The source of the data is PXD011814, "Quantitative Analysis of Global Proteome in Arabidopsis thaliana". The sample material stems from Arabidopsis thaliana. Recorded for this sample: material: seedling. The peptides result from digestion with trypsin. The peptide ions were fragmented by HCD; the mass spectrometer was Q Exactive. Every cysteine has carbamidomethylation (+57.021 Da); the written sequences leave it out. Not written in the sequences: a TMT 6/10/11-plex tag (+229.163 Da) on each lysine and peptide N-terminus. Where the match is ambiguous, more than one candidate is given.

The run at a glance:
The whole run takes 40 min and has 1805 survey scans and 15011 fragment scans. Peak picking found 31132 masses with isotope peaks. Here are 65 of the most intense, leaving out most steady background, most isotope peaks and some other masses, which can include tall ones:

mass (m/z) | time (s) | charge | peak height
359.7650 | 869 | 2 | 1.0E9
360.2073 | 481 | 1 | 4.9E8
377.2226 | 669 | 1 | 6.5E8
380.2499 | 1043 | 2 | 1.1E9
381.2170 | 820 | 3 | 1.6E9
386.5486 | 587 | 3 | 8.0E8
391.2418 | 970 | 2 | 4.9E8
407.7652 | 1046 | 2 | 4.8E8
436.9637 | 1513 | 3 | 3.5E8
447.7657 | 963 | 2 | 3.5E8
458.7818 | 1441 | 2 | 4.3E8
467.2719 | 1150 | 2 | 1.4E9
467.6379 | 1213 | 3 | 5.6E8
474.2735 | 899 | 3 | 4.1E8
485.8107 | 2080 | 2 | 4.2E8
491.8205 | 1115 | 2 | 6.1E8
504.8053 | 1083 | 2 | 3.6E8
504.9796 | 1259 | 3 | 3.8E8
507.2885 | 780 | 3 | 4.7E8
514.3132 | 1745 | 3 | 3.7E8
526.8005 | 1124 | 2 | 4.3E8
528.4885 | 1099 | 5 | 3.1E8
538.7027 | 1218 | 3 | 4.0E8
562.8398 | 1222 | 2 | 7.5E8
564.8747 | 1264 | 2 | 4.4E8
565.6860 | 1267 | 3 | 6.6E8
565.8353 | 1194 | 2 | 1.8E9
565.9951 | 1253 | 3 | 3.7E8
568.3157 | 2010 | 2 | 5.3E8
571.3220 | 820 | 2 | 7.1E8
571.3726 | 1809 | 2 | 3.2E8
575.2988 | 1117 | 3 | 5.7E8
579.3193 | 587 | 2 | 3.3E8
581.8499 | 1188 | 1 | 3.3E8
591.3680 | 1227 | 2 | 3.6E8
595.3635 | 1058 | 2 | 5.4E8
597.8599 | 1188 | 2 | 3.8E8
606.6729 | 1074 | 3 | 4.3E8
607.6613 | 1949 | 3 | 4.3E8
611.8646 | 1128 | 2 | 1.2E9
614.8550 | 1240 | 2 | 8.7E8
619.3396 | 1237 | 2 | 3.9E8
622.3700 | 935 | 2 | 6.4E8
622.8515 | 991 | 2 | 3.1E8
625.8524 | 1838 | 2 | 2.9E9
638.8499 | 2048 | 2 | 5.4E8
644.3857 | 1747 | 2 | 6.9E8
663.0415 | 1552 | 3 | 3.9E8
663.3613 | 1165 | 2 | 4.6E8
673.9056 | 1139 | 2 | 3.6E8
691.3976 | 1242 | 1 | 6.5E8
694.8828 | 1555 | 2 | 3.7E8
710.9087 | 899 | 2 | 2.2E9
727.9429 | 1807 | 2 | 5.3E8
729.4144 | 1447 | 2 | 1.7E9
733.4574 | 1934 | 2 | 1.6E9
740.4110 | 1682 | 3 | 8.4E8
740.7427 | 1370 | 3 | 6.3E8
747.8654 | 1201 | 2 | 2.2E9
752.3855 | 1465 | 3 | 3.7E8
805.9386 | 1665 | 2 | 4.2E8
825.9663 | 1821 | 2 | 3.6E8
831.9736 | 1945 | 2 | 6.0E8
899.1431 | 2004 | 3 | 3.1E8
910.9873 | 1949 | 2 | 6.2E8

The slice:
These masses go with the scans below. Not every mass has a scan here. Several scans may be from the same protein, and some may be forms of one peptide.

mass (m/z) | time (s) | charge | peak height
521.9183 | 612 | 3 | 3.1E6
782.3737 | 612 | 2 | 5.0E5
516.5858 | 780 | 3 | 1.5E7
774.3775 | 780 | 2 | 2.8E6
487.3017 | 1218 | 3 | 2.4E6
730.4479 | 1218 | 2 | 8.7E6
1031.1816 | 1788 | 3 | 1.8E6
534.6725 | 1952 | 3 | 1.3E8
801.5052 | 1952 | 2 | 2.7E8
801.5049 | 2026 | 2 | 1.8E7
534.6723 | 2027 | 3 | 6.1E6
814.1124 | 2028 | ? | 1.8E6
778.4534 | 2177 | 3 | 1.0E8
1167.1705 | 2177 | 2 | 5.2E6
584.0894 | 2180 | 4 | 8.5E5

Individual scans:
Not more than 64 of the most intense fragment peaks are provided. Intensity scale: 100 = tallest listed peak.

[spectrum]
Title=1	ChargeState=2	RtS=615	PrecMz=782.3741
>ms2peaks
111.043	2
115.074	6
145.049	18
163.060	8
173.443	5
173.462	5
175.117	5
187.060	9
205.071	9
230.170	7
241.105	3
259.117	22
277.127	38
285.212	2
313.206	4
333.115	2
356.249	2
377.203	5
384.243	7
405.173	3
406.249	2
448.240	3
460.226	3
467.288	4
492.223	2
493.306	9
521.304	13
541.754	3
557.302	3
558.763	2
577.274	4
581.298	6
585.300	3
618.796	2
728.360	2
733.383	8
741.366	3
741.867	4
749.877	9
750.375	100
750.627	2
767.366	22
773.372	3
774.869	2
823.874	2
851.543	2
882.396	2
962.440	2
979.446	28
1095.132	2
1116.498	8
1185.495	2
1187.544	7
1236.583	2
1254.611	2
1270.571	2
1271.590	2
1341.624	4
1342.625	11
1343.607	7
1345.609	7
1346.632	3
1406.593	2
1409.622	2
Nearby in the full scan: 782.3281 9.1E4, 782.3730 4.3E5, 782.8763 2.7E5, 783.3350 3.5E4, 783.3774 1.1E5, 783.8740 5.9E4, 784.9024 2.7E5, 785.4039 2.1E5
Candidate sequences: {"M(+15.99)AHPDGEYATAR": "very high, 99%"}
Peak assignments: y1+ at 175.117 | y5+ at 581.298 | y7+ at 767.366 | y8+ at 882.396 | y9+ at 979.446 | y10+ at 1116.498 | y10++ at 558.763 | y11+ at 1187.544 | b1+ at 377.203 | b2+ at 448.240 | b3+ at 585.300 | b7++ at 492.223 | y9-NH3+ at 962.440 | b2-CH4SO+ at 384.243 | b3-CH4SO+ at 521.304 | b5-CH4SO+ at 733.383 | a3+ at 557.302 | p-CH4SO++ at 750.375 | p-H2O++ at 773.372 | cleaved tag at 230.170

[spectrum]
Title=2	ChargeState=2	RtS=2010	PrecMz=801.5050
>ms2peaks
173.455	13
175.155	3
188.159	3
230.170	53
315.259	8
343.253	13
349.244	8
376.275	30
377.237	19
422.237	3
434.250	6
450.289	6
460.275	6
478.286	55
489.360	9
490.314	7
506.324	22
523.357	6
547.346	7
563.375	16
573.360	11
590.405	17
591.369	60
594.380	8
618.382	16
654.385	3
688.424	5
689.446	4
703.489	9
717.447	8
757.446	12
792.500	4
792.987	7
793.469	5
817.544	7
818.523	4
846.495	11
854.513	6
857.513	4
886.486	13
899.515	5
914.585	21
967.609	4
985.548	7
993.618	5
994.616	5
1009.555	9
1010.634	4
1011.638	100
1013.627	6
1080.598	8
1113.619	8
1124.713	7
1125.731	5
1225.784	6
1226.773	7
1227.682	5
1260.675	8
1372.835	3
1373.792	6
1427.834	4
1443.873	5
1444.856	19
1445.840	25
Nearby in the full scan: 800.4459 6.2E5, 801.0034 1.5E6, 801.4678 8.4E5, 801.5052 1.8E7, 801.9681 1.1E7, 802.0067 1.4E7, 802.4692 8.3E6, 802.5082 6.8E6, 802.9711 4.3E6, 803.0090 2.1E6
Candidate sequences: {"FTLPPNLTLK": "very high, 99%"}
Peak assignments: y1+ at 376.275 | y2+ at 489.360 | y3+ at 590.405 | y4+ at 703.489 | y5+ at 817.544 | y6+ at 914.585 | y7+ at 1011.638 | y7++ at 506.324 | y8+ at 1124.713 | y9+ at 1225.784 | b1+ at 377.237 | b2+ at 478.286 | b3+ at 591.369 | b4+ at 688.424 | b6+ at 899.515 | y7-H2O+ at 993.618 | y7-NH3+ at 994.616 | b2-H2O+ at 460.275 | b3-H2O+ at 573.360 | a1+ at 349.244 | a2+ at 450.289 | a3+ at 563.375 | p-H2O++ at 792.500 | p-NH3++ at 792.987 | internal LPPN at 422.237 | cleaved tag at 230.170

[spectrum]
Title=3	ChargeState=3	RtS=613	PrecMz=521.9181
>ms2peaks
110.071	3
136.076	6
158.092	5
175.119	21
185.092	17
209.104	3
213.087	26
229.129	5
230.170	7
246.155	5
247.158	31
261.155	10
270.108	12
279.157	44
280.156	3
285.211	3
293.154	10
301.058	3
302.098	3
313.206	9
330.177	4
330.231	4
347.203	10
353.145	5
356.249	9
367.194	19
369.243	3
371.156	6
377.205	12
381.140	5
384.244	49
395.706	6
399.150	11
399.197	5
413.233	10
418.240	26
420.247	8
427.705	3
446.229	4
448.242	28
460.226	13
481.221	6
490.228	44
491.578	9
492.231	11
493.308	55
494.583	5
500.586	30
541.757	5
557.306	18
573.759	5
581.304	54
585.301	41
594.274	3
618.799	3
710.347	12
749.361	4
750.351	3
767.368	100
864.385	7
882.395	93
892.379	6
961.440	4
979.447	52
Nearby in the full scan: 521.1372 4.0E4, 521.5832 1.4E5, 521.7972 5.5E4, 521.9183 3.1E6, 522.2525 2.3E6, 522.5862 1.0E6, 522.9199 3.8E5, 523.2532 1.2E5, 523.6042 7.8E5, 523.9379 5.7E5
Same neutral mass as scan 1, in a different charge state and at about the same time. Shared peaks include scan 1's b2+, b3+, b7++, y1+, y5+, y7+, y8+ and y9+.
Candidate sequences: {"M(+15.99)AHPDGEYATAR": "very high, 99%"}
Peak assignments: y1+ at 175.119 | y2+ at 246.155 | y3+ at 347.203 | y4+ at 418.240 | y5+ at 581.304 | y6+ at 710.347 | y7+ at 767.368 | y8+ at 882.395 | y9+ at 979.447 | y9++ at 490.228 | y11++ at 594.274 | b1+ at 377.205 | b2+ at 448.242 | b3+ at 585.301 | b3++ at 293.154 | b5++ at 399.197 | b6++ at 427.705 | b7++ at 492.231 | b8++ at 573.759 | y1-NH3+ at 158.092 | y2-NH3+ at 229.129 | y3-NH3+ at 330.177 | y7-H2O+ at 749.361 | y8-H2O+ at 864.385 | y9-H2O+ at 961.440 | y9-H2O++ at 481.221 | b2-CH4SO+ at 384.244 | a2+ at 420.247 | a3+ at 557.306 | p-CH4SO+++ at 500.586 | internal PD-CO at 185.092 | internal AH at 209.104 | internal PD at 213.087 | internal PDG at 270.108 | internal DGE at 302.098 | internal PDGE at 399.150 | imm H at 110.071 | imm Y at 136.076 | cleaved tag at 230.170

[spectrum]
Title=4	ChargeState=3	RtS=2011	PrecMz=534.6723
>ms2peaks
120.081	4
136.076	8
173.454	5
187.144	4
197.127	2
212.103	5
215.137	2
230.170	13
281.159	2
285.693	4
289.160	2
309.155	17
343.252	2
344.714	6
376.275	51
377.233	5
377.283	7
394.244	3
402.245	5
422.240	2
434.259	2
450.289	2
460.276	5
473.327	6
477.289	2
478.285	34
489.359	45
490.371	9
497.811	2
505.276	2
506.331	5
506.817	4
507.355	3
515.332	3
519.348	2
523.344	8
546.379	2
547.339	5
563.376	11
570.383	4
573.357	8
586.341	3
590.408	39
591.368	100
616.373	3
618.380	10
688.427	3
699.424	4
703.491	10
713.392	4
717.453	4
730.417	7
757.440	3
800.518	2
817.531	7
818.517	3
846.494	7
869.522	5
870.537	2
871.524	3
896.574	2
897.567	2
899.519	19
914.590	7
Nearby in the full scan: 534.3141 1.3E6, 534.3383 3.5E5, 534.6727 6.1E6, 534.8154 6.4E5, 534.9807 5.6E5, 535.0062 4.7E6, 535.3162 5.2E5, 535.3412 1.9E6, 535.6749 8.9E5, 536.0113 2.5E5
The same neutral mass as scan 2, in a different charge state and at about the same time. Shared peaks include scan 2's b6+, y1+, y2+, y3+, y4+, y5+, y6+ and y7++.
Candidate sequences: {"FTLPPNLTLK": "very high, 99%"}
Peak assignments: y1+ at 376.275 | y2+ at 489.359 | y3+ at 590.408 | y4+ at 703.491 | y5+ at 817.531 | y6+ at 914.590 | y7++ at 506.331 | b1+ at 377.233 | b2+ at 478.285 | b3+ at 591.368 | b4+ at 688.427 | b6+ at 899.519 | y5-NH3+ at 800.518 | y6-H2O+ at 896.574 | y6-NH3+ at 897.567 | y7-NH3++ at 497.811 | b2-H2O+ at 460.276 | b3-H2O+ at 573.357 | a2+ at 450.289 | a3+ at 563.376 | a6+ at 871.524 | internal TL-CO at 187.144 | internal TL-H2O at 197.127 | internal PN at 212.103 | internal TL at 215.137 | internal PPN at 309.155 | internal LPPN at 422.240 | imm F at 120.081 | cleaved tag at 230.170

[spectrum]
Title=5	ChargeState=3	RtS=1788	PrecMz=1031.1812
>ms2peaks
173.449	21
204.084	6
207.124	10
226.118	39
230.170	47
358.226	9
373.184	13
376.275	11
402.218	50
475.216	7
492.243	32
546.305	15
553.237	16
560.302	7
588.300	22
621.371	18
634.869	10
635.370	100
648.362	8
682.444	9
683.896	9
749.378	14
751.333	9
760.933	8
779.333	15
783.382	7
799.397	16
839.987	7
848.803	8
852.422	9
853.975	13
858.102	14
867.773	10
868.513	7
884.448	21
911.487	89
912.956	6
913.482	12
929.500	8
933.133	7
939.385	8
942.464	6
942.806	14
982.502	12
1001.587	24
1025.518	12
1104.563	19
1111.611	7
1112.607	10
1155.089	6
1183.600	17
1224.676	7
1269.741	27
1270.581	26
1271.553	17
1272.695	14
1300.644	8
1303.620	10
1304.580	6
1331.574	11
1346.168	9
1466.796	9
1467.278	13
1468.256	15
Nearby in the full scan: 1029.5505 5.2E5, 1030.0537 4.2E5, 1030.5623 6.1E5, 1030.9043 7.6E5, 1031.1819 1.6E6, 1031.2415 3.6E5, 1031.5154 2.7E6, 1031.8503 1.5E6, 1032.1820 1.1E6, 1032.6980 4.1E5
Candidate sequences: {"GDWPNIKPPGWDPSSDTGPHPQFT": "very high, 99%"}
Peak assignments: y4+ at 492.243 | y7+ at 783.382 | y12+ at 1270.581 | b2+ at 402.218 | b3+ at 588.300 | b5+ at 799.397 | b7+ at 1269.741 | b7++ at 635.370 | b8++ at 683.896 | b10++ at 760.933 | b11++ at 853.975 | b12++ at 911.487 | b16++ at 1104.563 | b17++ at 1155.089 | b18++ at 1183.600 | b20++ at 1300.644 | y4-NH3+ at 475.216 | a3+ at 560.302 | p-NH3+++ at 1025.518 | internal PQ at 226.118 | internal PNIK at 682.444 | cleaved tag at 230.170

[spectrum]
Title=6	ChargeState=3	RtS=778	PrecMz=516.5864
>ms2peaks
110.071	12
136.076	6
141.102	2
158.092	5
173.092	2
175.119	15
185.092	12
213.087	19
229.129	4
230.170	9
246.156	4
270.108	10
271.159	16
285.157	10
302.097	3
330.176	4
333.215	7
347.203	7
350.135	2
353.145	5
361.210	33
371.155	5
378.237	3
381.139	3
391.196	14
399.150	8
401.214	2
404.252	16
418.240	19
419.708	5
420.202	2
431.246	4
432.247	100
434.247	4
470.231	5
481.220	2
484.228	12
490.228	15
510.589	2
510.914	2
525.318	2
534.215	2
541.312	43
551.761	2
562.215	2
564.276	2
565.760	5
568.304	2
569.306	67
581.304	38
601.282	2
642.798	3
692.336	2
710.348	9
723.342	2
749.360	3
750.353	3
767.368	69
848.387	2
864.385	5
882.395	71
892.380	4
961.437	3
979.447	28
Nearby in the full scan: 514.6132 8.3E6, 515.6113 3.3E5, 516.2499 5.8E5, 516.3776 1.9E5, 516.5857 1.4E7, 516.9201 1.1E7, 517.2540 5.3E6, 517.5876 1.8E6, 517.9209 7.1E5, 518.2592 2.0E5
Compared with scan 3, this peptide measures about 16.00 Da lighter. The peaks in common include scan 3's y3+, y4+, y5+, y6+, y7+, y8+, y9+ and y9++. Moved by the same mass, divided by the ion's charge: that scan's b1+ to 361.210, b2+ to 432.247, b3+ to 569.306, b3++ to 285.157, b5++ to 391.196.
Candidate sequences: {"MAHPDGEYATAR": "very high, 99%"}
Peak assignments: y1+ at 175.119 | y2+ at 246.156 | y3+ at 347.203 | y4+ at 418.240 | y5+ at 581.304 | y6+ at 710.348 | y7+ at 767.368 | y8+ at 882.395 | y9+ at 979.447 | y9++ at 490.228 | b1+ at 361.210 | b2+ at 432.247 | b3+ at 569.306 | b3++ at 285.157 | b5++ at 391.196 | b6++ at 419.708 | b7++ at 484.228 | b8++ at 565.760 | b9++ at 601.282 | y1-NH3+ at 158.092 | y2-NH3+ at 229.129 | y3-NH3+ at 330.176 | y4-NH3+ at 401.214 | y5-NH3+ at 564.276 | y6-H2O+ at 692.336 | y7-H2O+ at 749.360 | y8-H2O+ at 864.385 | y9-H2O+ at 961.437 | y9-H2O++ at 481.220 | b10-H2O++ at 642.798 | a1+ at 333.215 | a2+ at 404.252 | a3+ at 541.312 | p-H2O+++ at 510.589 | p-NH3+++ at 510.914 | internal AT at 173.092 | internal PD-CO at 185.092 | internal PD at 213.087 | internal PDG at 270.108 | internal DGE at 302.097 | internal GEY at 350.135 | internal PDGE at 399.150 | internal PDGEY at 562.215 | imm H at 110.071 | imm Y at 136.076 | cleaved tag at 230.170

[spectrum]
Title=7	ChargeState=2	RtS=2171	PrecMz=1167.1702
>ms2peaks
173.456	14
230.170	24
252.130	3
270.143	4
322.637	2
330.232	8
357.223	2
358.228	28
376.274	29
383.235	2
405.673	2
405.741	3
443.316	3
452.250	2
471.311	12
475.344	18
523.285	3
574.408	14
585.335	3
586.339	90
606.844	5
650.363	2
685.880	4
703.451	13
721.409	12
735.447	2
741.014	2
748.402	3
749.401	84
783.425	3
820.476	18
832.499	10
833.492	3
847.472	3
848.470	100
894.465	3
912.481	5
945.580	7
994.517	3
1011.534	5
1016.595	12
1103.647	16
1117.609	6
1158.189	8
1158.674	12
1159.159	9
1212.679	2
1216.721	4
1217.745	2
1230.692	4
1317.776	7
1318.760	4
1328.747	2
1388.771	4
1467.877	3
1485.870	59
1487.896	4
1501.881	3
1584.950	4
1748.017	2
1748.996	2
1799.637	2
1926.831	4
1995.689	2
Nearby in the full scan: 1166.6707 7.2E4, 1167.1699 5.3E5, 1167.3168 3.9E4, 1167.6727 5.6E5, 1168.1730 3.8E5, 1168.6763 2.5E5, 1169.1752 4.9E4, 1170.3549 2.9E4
Candidate sequences: {"QLDYVPATISALEEVVK": "very high, 99%"}
Peak assignments: y1+ at 376.274 | y2+ at 475.344 | y3+ at 574.408 | y4+ at 703.451 | y5+ at 832.499 | y6+ at 945.580 | y8+ at 1103.647 | y9+ at 1216.721 | y10+ at 1317.776 | y12+ at 1485.870 | y13+ at 1584.950 | y14+ at 1748.017 | b1+ at 358.228 | b2+ at 471.311 | b3+ at 586.339 | b4+ at 749.401 | b5+ at 848.470 | b8+ at 1117.609 | b9+ at 1230.692 | b11+ at 1388.771 | y12-H2O+ at 1467.877 | b9-H2O+ at 1212.679 | a1+ at 330.232 | a2+ at 443.316 | a4+ at 721.409 | a5+ at 820.476 | internal PAT at 270.143 | cleaved tag at 230.170

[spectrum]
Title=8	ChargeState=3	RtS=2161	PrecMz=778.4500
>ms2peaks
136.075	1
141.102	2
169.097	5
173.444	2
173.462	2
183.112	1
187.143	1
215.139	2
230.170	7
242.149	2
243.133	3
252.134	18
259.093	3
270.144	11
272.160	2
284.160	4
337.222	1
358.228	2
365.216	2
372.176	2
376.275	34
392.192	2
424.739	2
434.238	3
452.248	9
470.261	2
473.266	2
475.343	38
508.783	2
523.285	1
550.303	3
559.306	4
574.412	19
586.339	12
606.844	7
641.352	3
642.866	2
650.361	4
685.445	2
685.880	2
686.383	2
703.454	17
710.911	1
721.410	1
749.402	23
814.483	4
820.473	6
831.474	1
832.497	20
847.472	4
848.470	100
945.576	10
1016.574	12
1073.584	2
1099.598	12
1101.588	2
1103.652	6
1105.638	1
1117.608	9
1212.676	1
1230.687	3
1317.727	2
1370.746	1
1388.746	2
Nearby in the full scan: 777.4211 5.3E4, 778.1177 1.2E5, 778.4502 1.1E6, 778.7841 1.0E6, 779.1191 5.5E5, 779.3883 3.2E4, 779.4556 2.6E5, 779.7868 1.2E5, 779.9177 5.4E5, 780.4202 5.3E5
Same neutral mass as scan 7, at another charge and at about the same time. Shared peaks include scan 7's b9+, y1+, y2+, y3+, y4+, y5+, y6+ and y8+.
Candidate sequences: {"QLDYVPATISALEEVVK": "very high, 99%"}
Peak assignments: y1+ at 376.275 | y2+ at 475.343 | y3+ at 574.412 | y4+ at 703.454 | y5+ at 832.497 | y6+ at 945.576 | y8+ at 1103.652 | b1+ at 358.228 | b3+ at 586.339 | b4+ at 749.402 | b5+ at 848.470 | b8+ at 1117.608 | b9+ at 1230.687 | b10+ at 1317.727 | y4-H2O+ at 685.445 | y5-H2O+ at 814.483 | b8-H2O+ at 1099.598 | b9-H2O+ at 1212.676 | b11-H2O+ at 1370.746 | a4+ at 721.410 | a5+ at 820.473 | internal PA-CO at 141.102 | internal PA at 169.097 | internal TI-CO at 187.143 | internal TI at 215.139 | internal LE at 243.133 | internal PAT-H2O at 252.134 | internal EE at 259.093 | internal PAT at 270.144 | internal ISA at 272.160 | internal LEE at 372.176 | internal PATIS at 470.261 | imm Y at 136.075 | cleaved tag at 230.170

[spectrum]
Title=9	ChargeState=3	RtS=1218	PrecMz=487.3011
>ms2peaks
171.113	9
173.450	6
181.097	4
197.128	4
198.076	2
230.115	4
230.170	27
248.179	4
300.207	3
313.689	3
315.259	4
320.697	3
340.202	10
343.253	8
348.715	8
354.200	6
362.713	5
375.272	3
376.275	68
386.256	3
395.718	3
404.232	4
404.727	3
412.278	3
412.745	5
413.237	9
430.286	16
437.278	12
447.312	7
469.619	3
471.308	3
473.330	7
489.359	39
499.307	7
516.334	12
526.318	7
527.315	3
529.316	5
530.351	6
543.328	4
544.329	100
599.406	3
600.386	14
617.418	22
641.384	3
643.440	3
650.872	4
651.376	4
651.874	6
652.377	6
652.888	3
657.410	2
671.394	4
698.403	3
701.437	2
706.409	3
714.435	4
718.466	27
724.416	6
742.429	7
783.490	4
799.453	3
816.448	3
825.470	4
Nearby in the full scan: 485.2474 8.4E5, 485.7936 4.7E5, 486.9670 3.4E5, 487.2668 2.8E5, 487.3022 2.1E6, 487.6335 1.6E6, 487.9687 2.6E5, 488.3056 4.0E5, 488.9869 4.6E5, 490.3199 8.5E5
Candidate sequences: {"LSNPTTQIK": "very high, 99%"}
Peak assignments: y1+ at 376.275 | y2+ at 489.359 | y3+ at 617.418 | y4+ at 718.466 | b1+ at 343.253 | b2+ at 430.286 | b3+ at 544.329 | b4+ at 641.384 | b5+ at 742.429 | y3-H2O+ at 599.406 | y3-NH3+ at 600.386 | y4-NH3+ at 701.437 | b2-H2O+ at 412.278 | b3-H2O+ at 526.318 | b5-H2O+ at 724.416 | b6-H2O+ at 825.470 | a1+ at 315.259 | a3+ at 516.334 | a5+ at 714.435 | internal TQ at 230.115 | cleaved tag at 230.170

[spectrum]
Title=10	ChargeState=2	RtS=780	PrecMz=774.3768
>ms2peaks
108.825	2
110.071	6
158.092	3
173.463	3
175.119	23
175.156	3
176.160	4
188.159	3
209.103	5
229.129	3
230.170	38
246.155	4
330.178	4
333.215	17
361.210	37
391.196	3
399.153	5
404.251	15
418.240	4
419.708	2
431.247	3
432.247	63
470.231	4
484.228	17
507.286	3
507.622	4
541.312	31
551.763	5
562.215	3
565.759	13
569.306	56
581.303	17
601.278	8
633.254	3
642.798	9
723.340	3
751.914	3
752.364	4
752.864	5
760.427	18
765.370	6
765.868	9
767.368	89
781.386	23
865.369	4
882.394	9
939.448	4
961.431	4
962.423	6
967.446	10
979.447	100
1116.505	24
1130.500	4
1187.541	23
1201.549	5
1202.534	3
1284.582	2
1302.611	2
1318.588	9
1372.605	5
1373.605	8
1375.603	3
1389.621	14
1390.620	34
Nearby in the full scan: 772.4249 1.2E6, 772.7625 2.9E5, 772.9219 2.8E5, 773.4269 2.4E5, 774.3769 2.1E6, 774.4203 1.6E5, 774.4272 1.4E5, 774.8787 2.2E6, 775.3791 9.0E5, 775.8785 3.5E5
The same neutral mass as scan 6, at another charge and at about the same time. The peaks in common include that scan's b9++, y1+, y2+, y4+, y5+, y7+, y8+ and y9+.
Candidate sequences: {"MAHPDGEYATAR": "very high, 99%"}
Peak assignments: y1+ at 175.119 | y2+ at 246.155 | y4+ at 418.240 | y5+ at 581.303 | y7+ at 767.368 | y8+ at 882.394 | y9+ at 979.447 | y10+ at 1116.505 | y11+ at 1187.541 | b1+ at 361.210 | b2+ at 432.247 | b3+ at 569.306 | b5+ at 781.386 | b6++ at 419.708 | b7+ at 967.446 | b7++ at 484.228 | b8++ at 565.759 | b9+ at 1201.549 | b9++ at 601.278 | y1-NH3+ at 158.092 | y2-NH3+ at 229.129 | y3-NH3+ at 330.178 | y8-NH3+ at 865.369 | y9-H2O+ at 961.431 | y9-NH3+ at 962.423 | b10-H2O+ at 1284.582 | b10-H2O++ at 642.798 | a1+ at 333.215 | a2+ at 404.251 | a3+ at 541.312 | a7+ at 939.448 | p-H2O++ at 765.370 | p-NH3++ at 765.868 | internal AH at 209.103 | internal PDGE at 399.153 | internal PDGEY at 562.215 | internal PDGEYA at 633.254 | imm H at 110.071 | cleaved tag at 230.170

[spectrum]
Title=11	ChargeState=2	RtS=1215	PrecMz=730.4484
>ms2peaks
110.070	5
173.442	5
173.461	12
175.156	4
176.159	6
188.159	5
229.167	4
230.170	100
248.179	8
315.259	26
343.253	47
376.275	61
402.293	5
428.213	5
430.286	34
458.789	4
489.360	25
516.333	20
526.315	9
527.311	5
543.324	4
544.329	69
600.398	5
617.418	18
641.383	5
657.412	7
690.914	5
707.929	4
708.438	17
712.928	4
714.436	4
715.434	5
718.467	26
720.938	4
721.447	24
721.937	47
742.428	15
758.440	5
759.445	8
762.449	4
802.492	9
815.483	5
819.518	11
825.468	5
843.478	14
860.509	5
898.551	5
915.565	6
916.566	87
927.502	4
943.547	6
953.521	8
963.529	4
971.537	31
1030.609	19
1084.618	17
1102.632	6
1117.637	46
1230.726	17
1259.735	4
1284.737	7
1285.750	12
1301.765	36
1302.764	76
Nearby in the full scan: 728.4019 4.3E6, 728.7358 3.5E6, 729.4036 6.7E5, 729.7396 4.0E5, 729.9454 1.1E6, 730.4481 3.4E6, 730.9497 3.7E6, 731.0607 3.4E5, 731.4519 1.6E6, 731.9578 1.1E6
Same neutral mass as scan 9, at another charge and at about the same time. Shared peaks include scan 9's b2+, b3+, b4+, b5+, y1+, y2+, y3+ and y4+.
Candidate sequences: {"LSNPTTQIK": "very high, 99%"}
Peak assignments: y1+ at 376.275 | y2+ at 489.360 | y3+ at 617.418 | y4+ at 718.467 | y5+ at 819.518 | y6+ at 916.566 | y6++ at 458.789 | y7+ at 1030.609 | y8+ at 1117.637 | b1+ at 343.253 | b2+ at 430.286 | b3+ at 544.329 | b4+ at 641.383 | b5+ at 742.428 | b6+ at 843.478 | b7+ at 971.537 | b8+ at 1084.618 | y3-NH3+ at 600.398 | y5-NH3+ at 802.492 | y6-H2O+ at 898.551 | b3-H2O+ at 526.315 | b6-H2O+ at 825.468 | b7-H2O+ at 953.521 | a1+ at 315.259 | a2+ at 402.293 | a3+ at 516.333 | a5+ at 714.436 | a6+ at 815.483 | a7+ at 943.547 | p-H2O++ at 721.447 | p-NH3++ at 721.937 | internal PTTQ at 428.213 | cleaved tag at 230.170

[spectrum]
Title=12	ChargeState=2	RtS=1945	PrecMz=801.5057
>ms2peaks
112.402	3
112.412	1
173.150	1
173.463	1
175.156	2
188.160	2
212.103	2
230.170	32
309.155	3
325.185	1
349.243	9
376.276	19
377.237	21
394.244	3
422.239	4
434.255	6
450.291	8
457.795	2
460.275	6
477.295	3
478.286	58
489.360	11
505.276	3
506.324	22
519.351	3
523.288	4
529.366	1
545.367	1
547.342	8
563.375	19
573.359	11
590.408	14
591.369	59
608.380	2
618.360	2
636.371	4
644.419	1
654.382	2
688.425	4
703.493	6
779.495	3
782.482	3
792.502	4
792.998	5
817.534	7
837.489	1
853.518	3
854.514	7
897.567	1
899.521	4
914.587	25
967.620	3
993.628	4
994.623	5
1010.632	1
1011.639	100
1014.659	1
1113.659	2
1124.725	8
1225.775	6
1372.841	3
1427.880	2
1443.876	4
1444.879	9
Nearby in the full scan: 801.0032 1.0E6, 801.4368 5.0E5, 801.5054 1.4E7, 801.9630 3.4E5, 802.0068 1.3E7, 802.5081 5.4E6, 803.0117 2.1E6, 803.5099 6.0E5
The same precursor as scan 2. Shared peaks include that scan's y3+, y4+, y5+, y6+, y7+, y7++, y8+ and y9+.
Candidate sequences: {"FTLPPNLTLK": "very high, 99%"}
Peak assignments: y1+ at 376.276 | y2+ at 489.360 | y3+ at 590.408 | y4+ at 703.493 | y5+ at 817.534 | y6+ at 914.587 | y6++ at 457.795 | y7+ at 1011.639 | y7++ at 506.324 | y8+ at 1124.725 | y9+ at 1225.775 | b1+ at 377.237 | b2+ at 478.286 | b3+ at 591.369 | b4+ at 688.425 | b6+ at 899.521 | b8+ at 1113.659 | y6-NH3+ at 897.567 | y7-H2O+ at 993.628 | y7-NH3+ at 994.623 | b2-H2O+ at 460.275 | b3-H2O+ at 573.359 | a1+ at 349.243 | a2+ at 450.291 | a3+ at 563.375 | p-H2O++ at 792.502 | p-NH3++ at 792.998 | internal PN at 212.103 | internal PPN at 309.155 | internal PNL at 325.185 | internal LPPN at 422.239 | internal PPNLT at 523.288 | internal PPNLTL at 636.371 | cleaved tag at 230.170

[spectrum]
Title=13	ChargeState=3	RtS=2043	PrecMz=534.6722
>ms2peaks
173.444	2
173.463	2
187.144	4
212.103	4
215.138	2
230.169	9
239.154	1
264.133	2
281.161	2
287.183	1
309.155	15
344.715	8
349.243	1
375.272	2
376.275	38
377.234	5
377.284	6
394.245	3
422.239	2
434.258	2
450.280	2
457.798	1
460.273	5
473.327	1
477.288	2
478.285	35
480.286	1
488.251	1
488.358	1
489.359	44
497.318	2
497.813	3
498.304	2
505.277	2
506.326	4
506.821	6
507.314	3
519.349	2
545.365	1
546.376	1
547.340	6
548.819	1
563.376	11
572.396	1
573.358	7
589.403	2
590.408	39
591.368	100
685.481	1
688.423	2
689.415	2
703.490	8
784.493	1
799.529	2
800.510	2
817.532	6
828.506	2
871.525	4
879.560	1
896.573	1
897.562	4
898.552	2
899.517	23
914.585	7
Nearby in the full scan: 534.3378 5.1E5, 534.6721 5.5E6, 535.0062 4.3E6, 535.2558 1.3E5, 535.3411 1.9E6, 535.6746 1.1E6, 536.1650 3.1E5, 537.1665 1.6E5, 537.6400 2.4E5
Same precursor as scan 4. Shared peaks include that scan's b6+, y1+, y2+, y3+, y4+, y5+, y6+ and y7++.
Candidate sequences: {"FTLPPNLTLK": "very high, 99%"}
Peak assignments: y1+ at 376.275 | y2+ at 489.359 | y3+ at 590.408 | y4+ at 703.490 | y5+ at 817.532 | y6+ at 914.585 | y6++ at 457.798 | y7++ at 506.326 | b1+ at 377.234 | b2+ at 478.285 | b3+ at 591.368 | b4+ at 688.423 | b6+ at 899.517 | y3-H2O+ at 572.396 | y4-H2O+ at 685.481 | y5-H2O+ at 799.529 | y5-NH3+ at 800.510 | y6-H2O+ at 896.573 | y6-NH3+ at 897.562 | y7-H2O++ at 497.318 | y7-NH3++ at 497.813 | b2-H2O+ at 460.273 | b3-H2O+ at 573.358 | a1+ at 349.243 | a3+ at 563.376 | a6+ at 871.525 | internal TL-CO at 187.144 | internal PN at 212.103 | internal TL at 215.138 | internal PPN at 309.155 | internal LPPN at 422.239 | cleaved tag at 230.169

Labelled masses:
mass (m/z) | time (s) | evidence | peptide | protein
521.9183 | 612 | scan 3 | M(+15.99)AHPDGEYATAR | (S)-2-hydroxy-acid oxidase (A0A7G2EKV9) (or a close relative)
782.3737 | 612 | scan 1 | M(+15.99)AHPDGEYATAR | (S)-2-hydroxy-acid oxidase (A0A7G2EKV9) (or a close relative)
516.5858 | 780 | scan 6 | MAHPDGEYATAR | (S)-2-hydroxy-acid oxidase (A0A7G2EKV9) (or a close relative)
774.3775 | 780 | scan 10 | MAHPDGEYATAR | (S)-2-hydroxy-acid oxidase (A0A7G2EKV9) (or a close relative)
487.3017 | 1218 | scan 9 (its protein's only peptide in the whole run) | LSNPTTQIK | HIR3 (rests on one peptide)
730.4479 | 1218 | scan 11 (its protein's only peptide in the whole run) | LSNPTTQIK | HIR3 (rests on one peptide)
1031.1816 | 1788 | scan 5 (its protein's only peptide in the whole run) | GDWPNIKPPGWDPSSDTGPHPQFT | SKL2 (rests on one peptide)
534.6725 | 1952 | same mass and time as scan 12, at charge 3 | FTLPPNLTLK | (S)-2-hydroxy-acid oxidase (A0A7G2EKV9) (or a close relative)
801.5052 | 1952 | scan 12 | FTLPPNLTLK | (S)-2-hydroxy-acid oxidase (A0A7G2EKV9) (or a close relative)
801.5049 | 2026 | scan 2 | FTLPPNLTLK | (S)-2-hydroxy-acid oxidase (A0A7G2EKV9) (or a close relative)
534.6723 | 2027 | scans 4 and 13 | FTLPPNLTLK | (S)-2-hydroxy-acid oxidase (A0A7G2EKV9) (or a close relative)
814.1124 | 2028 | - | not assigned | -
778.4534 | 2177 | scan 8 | QLDYVPATISALEEVVK | (S)-2-hydroxy-acid oxidase (A0A7G2EKV9) (or a close relative)
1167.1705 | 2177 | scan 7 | QLDYVPATISALEEVVK | (S)-2-hydroxy-acid oxidase (A0A7G2EKV9) (or a close relative)
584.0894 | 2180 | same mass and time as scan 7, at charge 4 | QLDYVPATISALEEVVK | (S)-2-hydroxy-acid oxidase (A0A7G2EKV9) (or a close relative)

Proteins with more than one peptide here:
- Scans 1, 2, 3, 4, 6, 7, 8, 10, 12 and 13: 3 peptides of (S)-2-hydroxy-acid oxidase (AT9943_LOCUS11023, A0A7G2EKV9). These scans cover residues 83-94, 172-181 and 258-274 of its 744 residues. Each could also come from a close relative.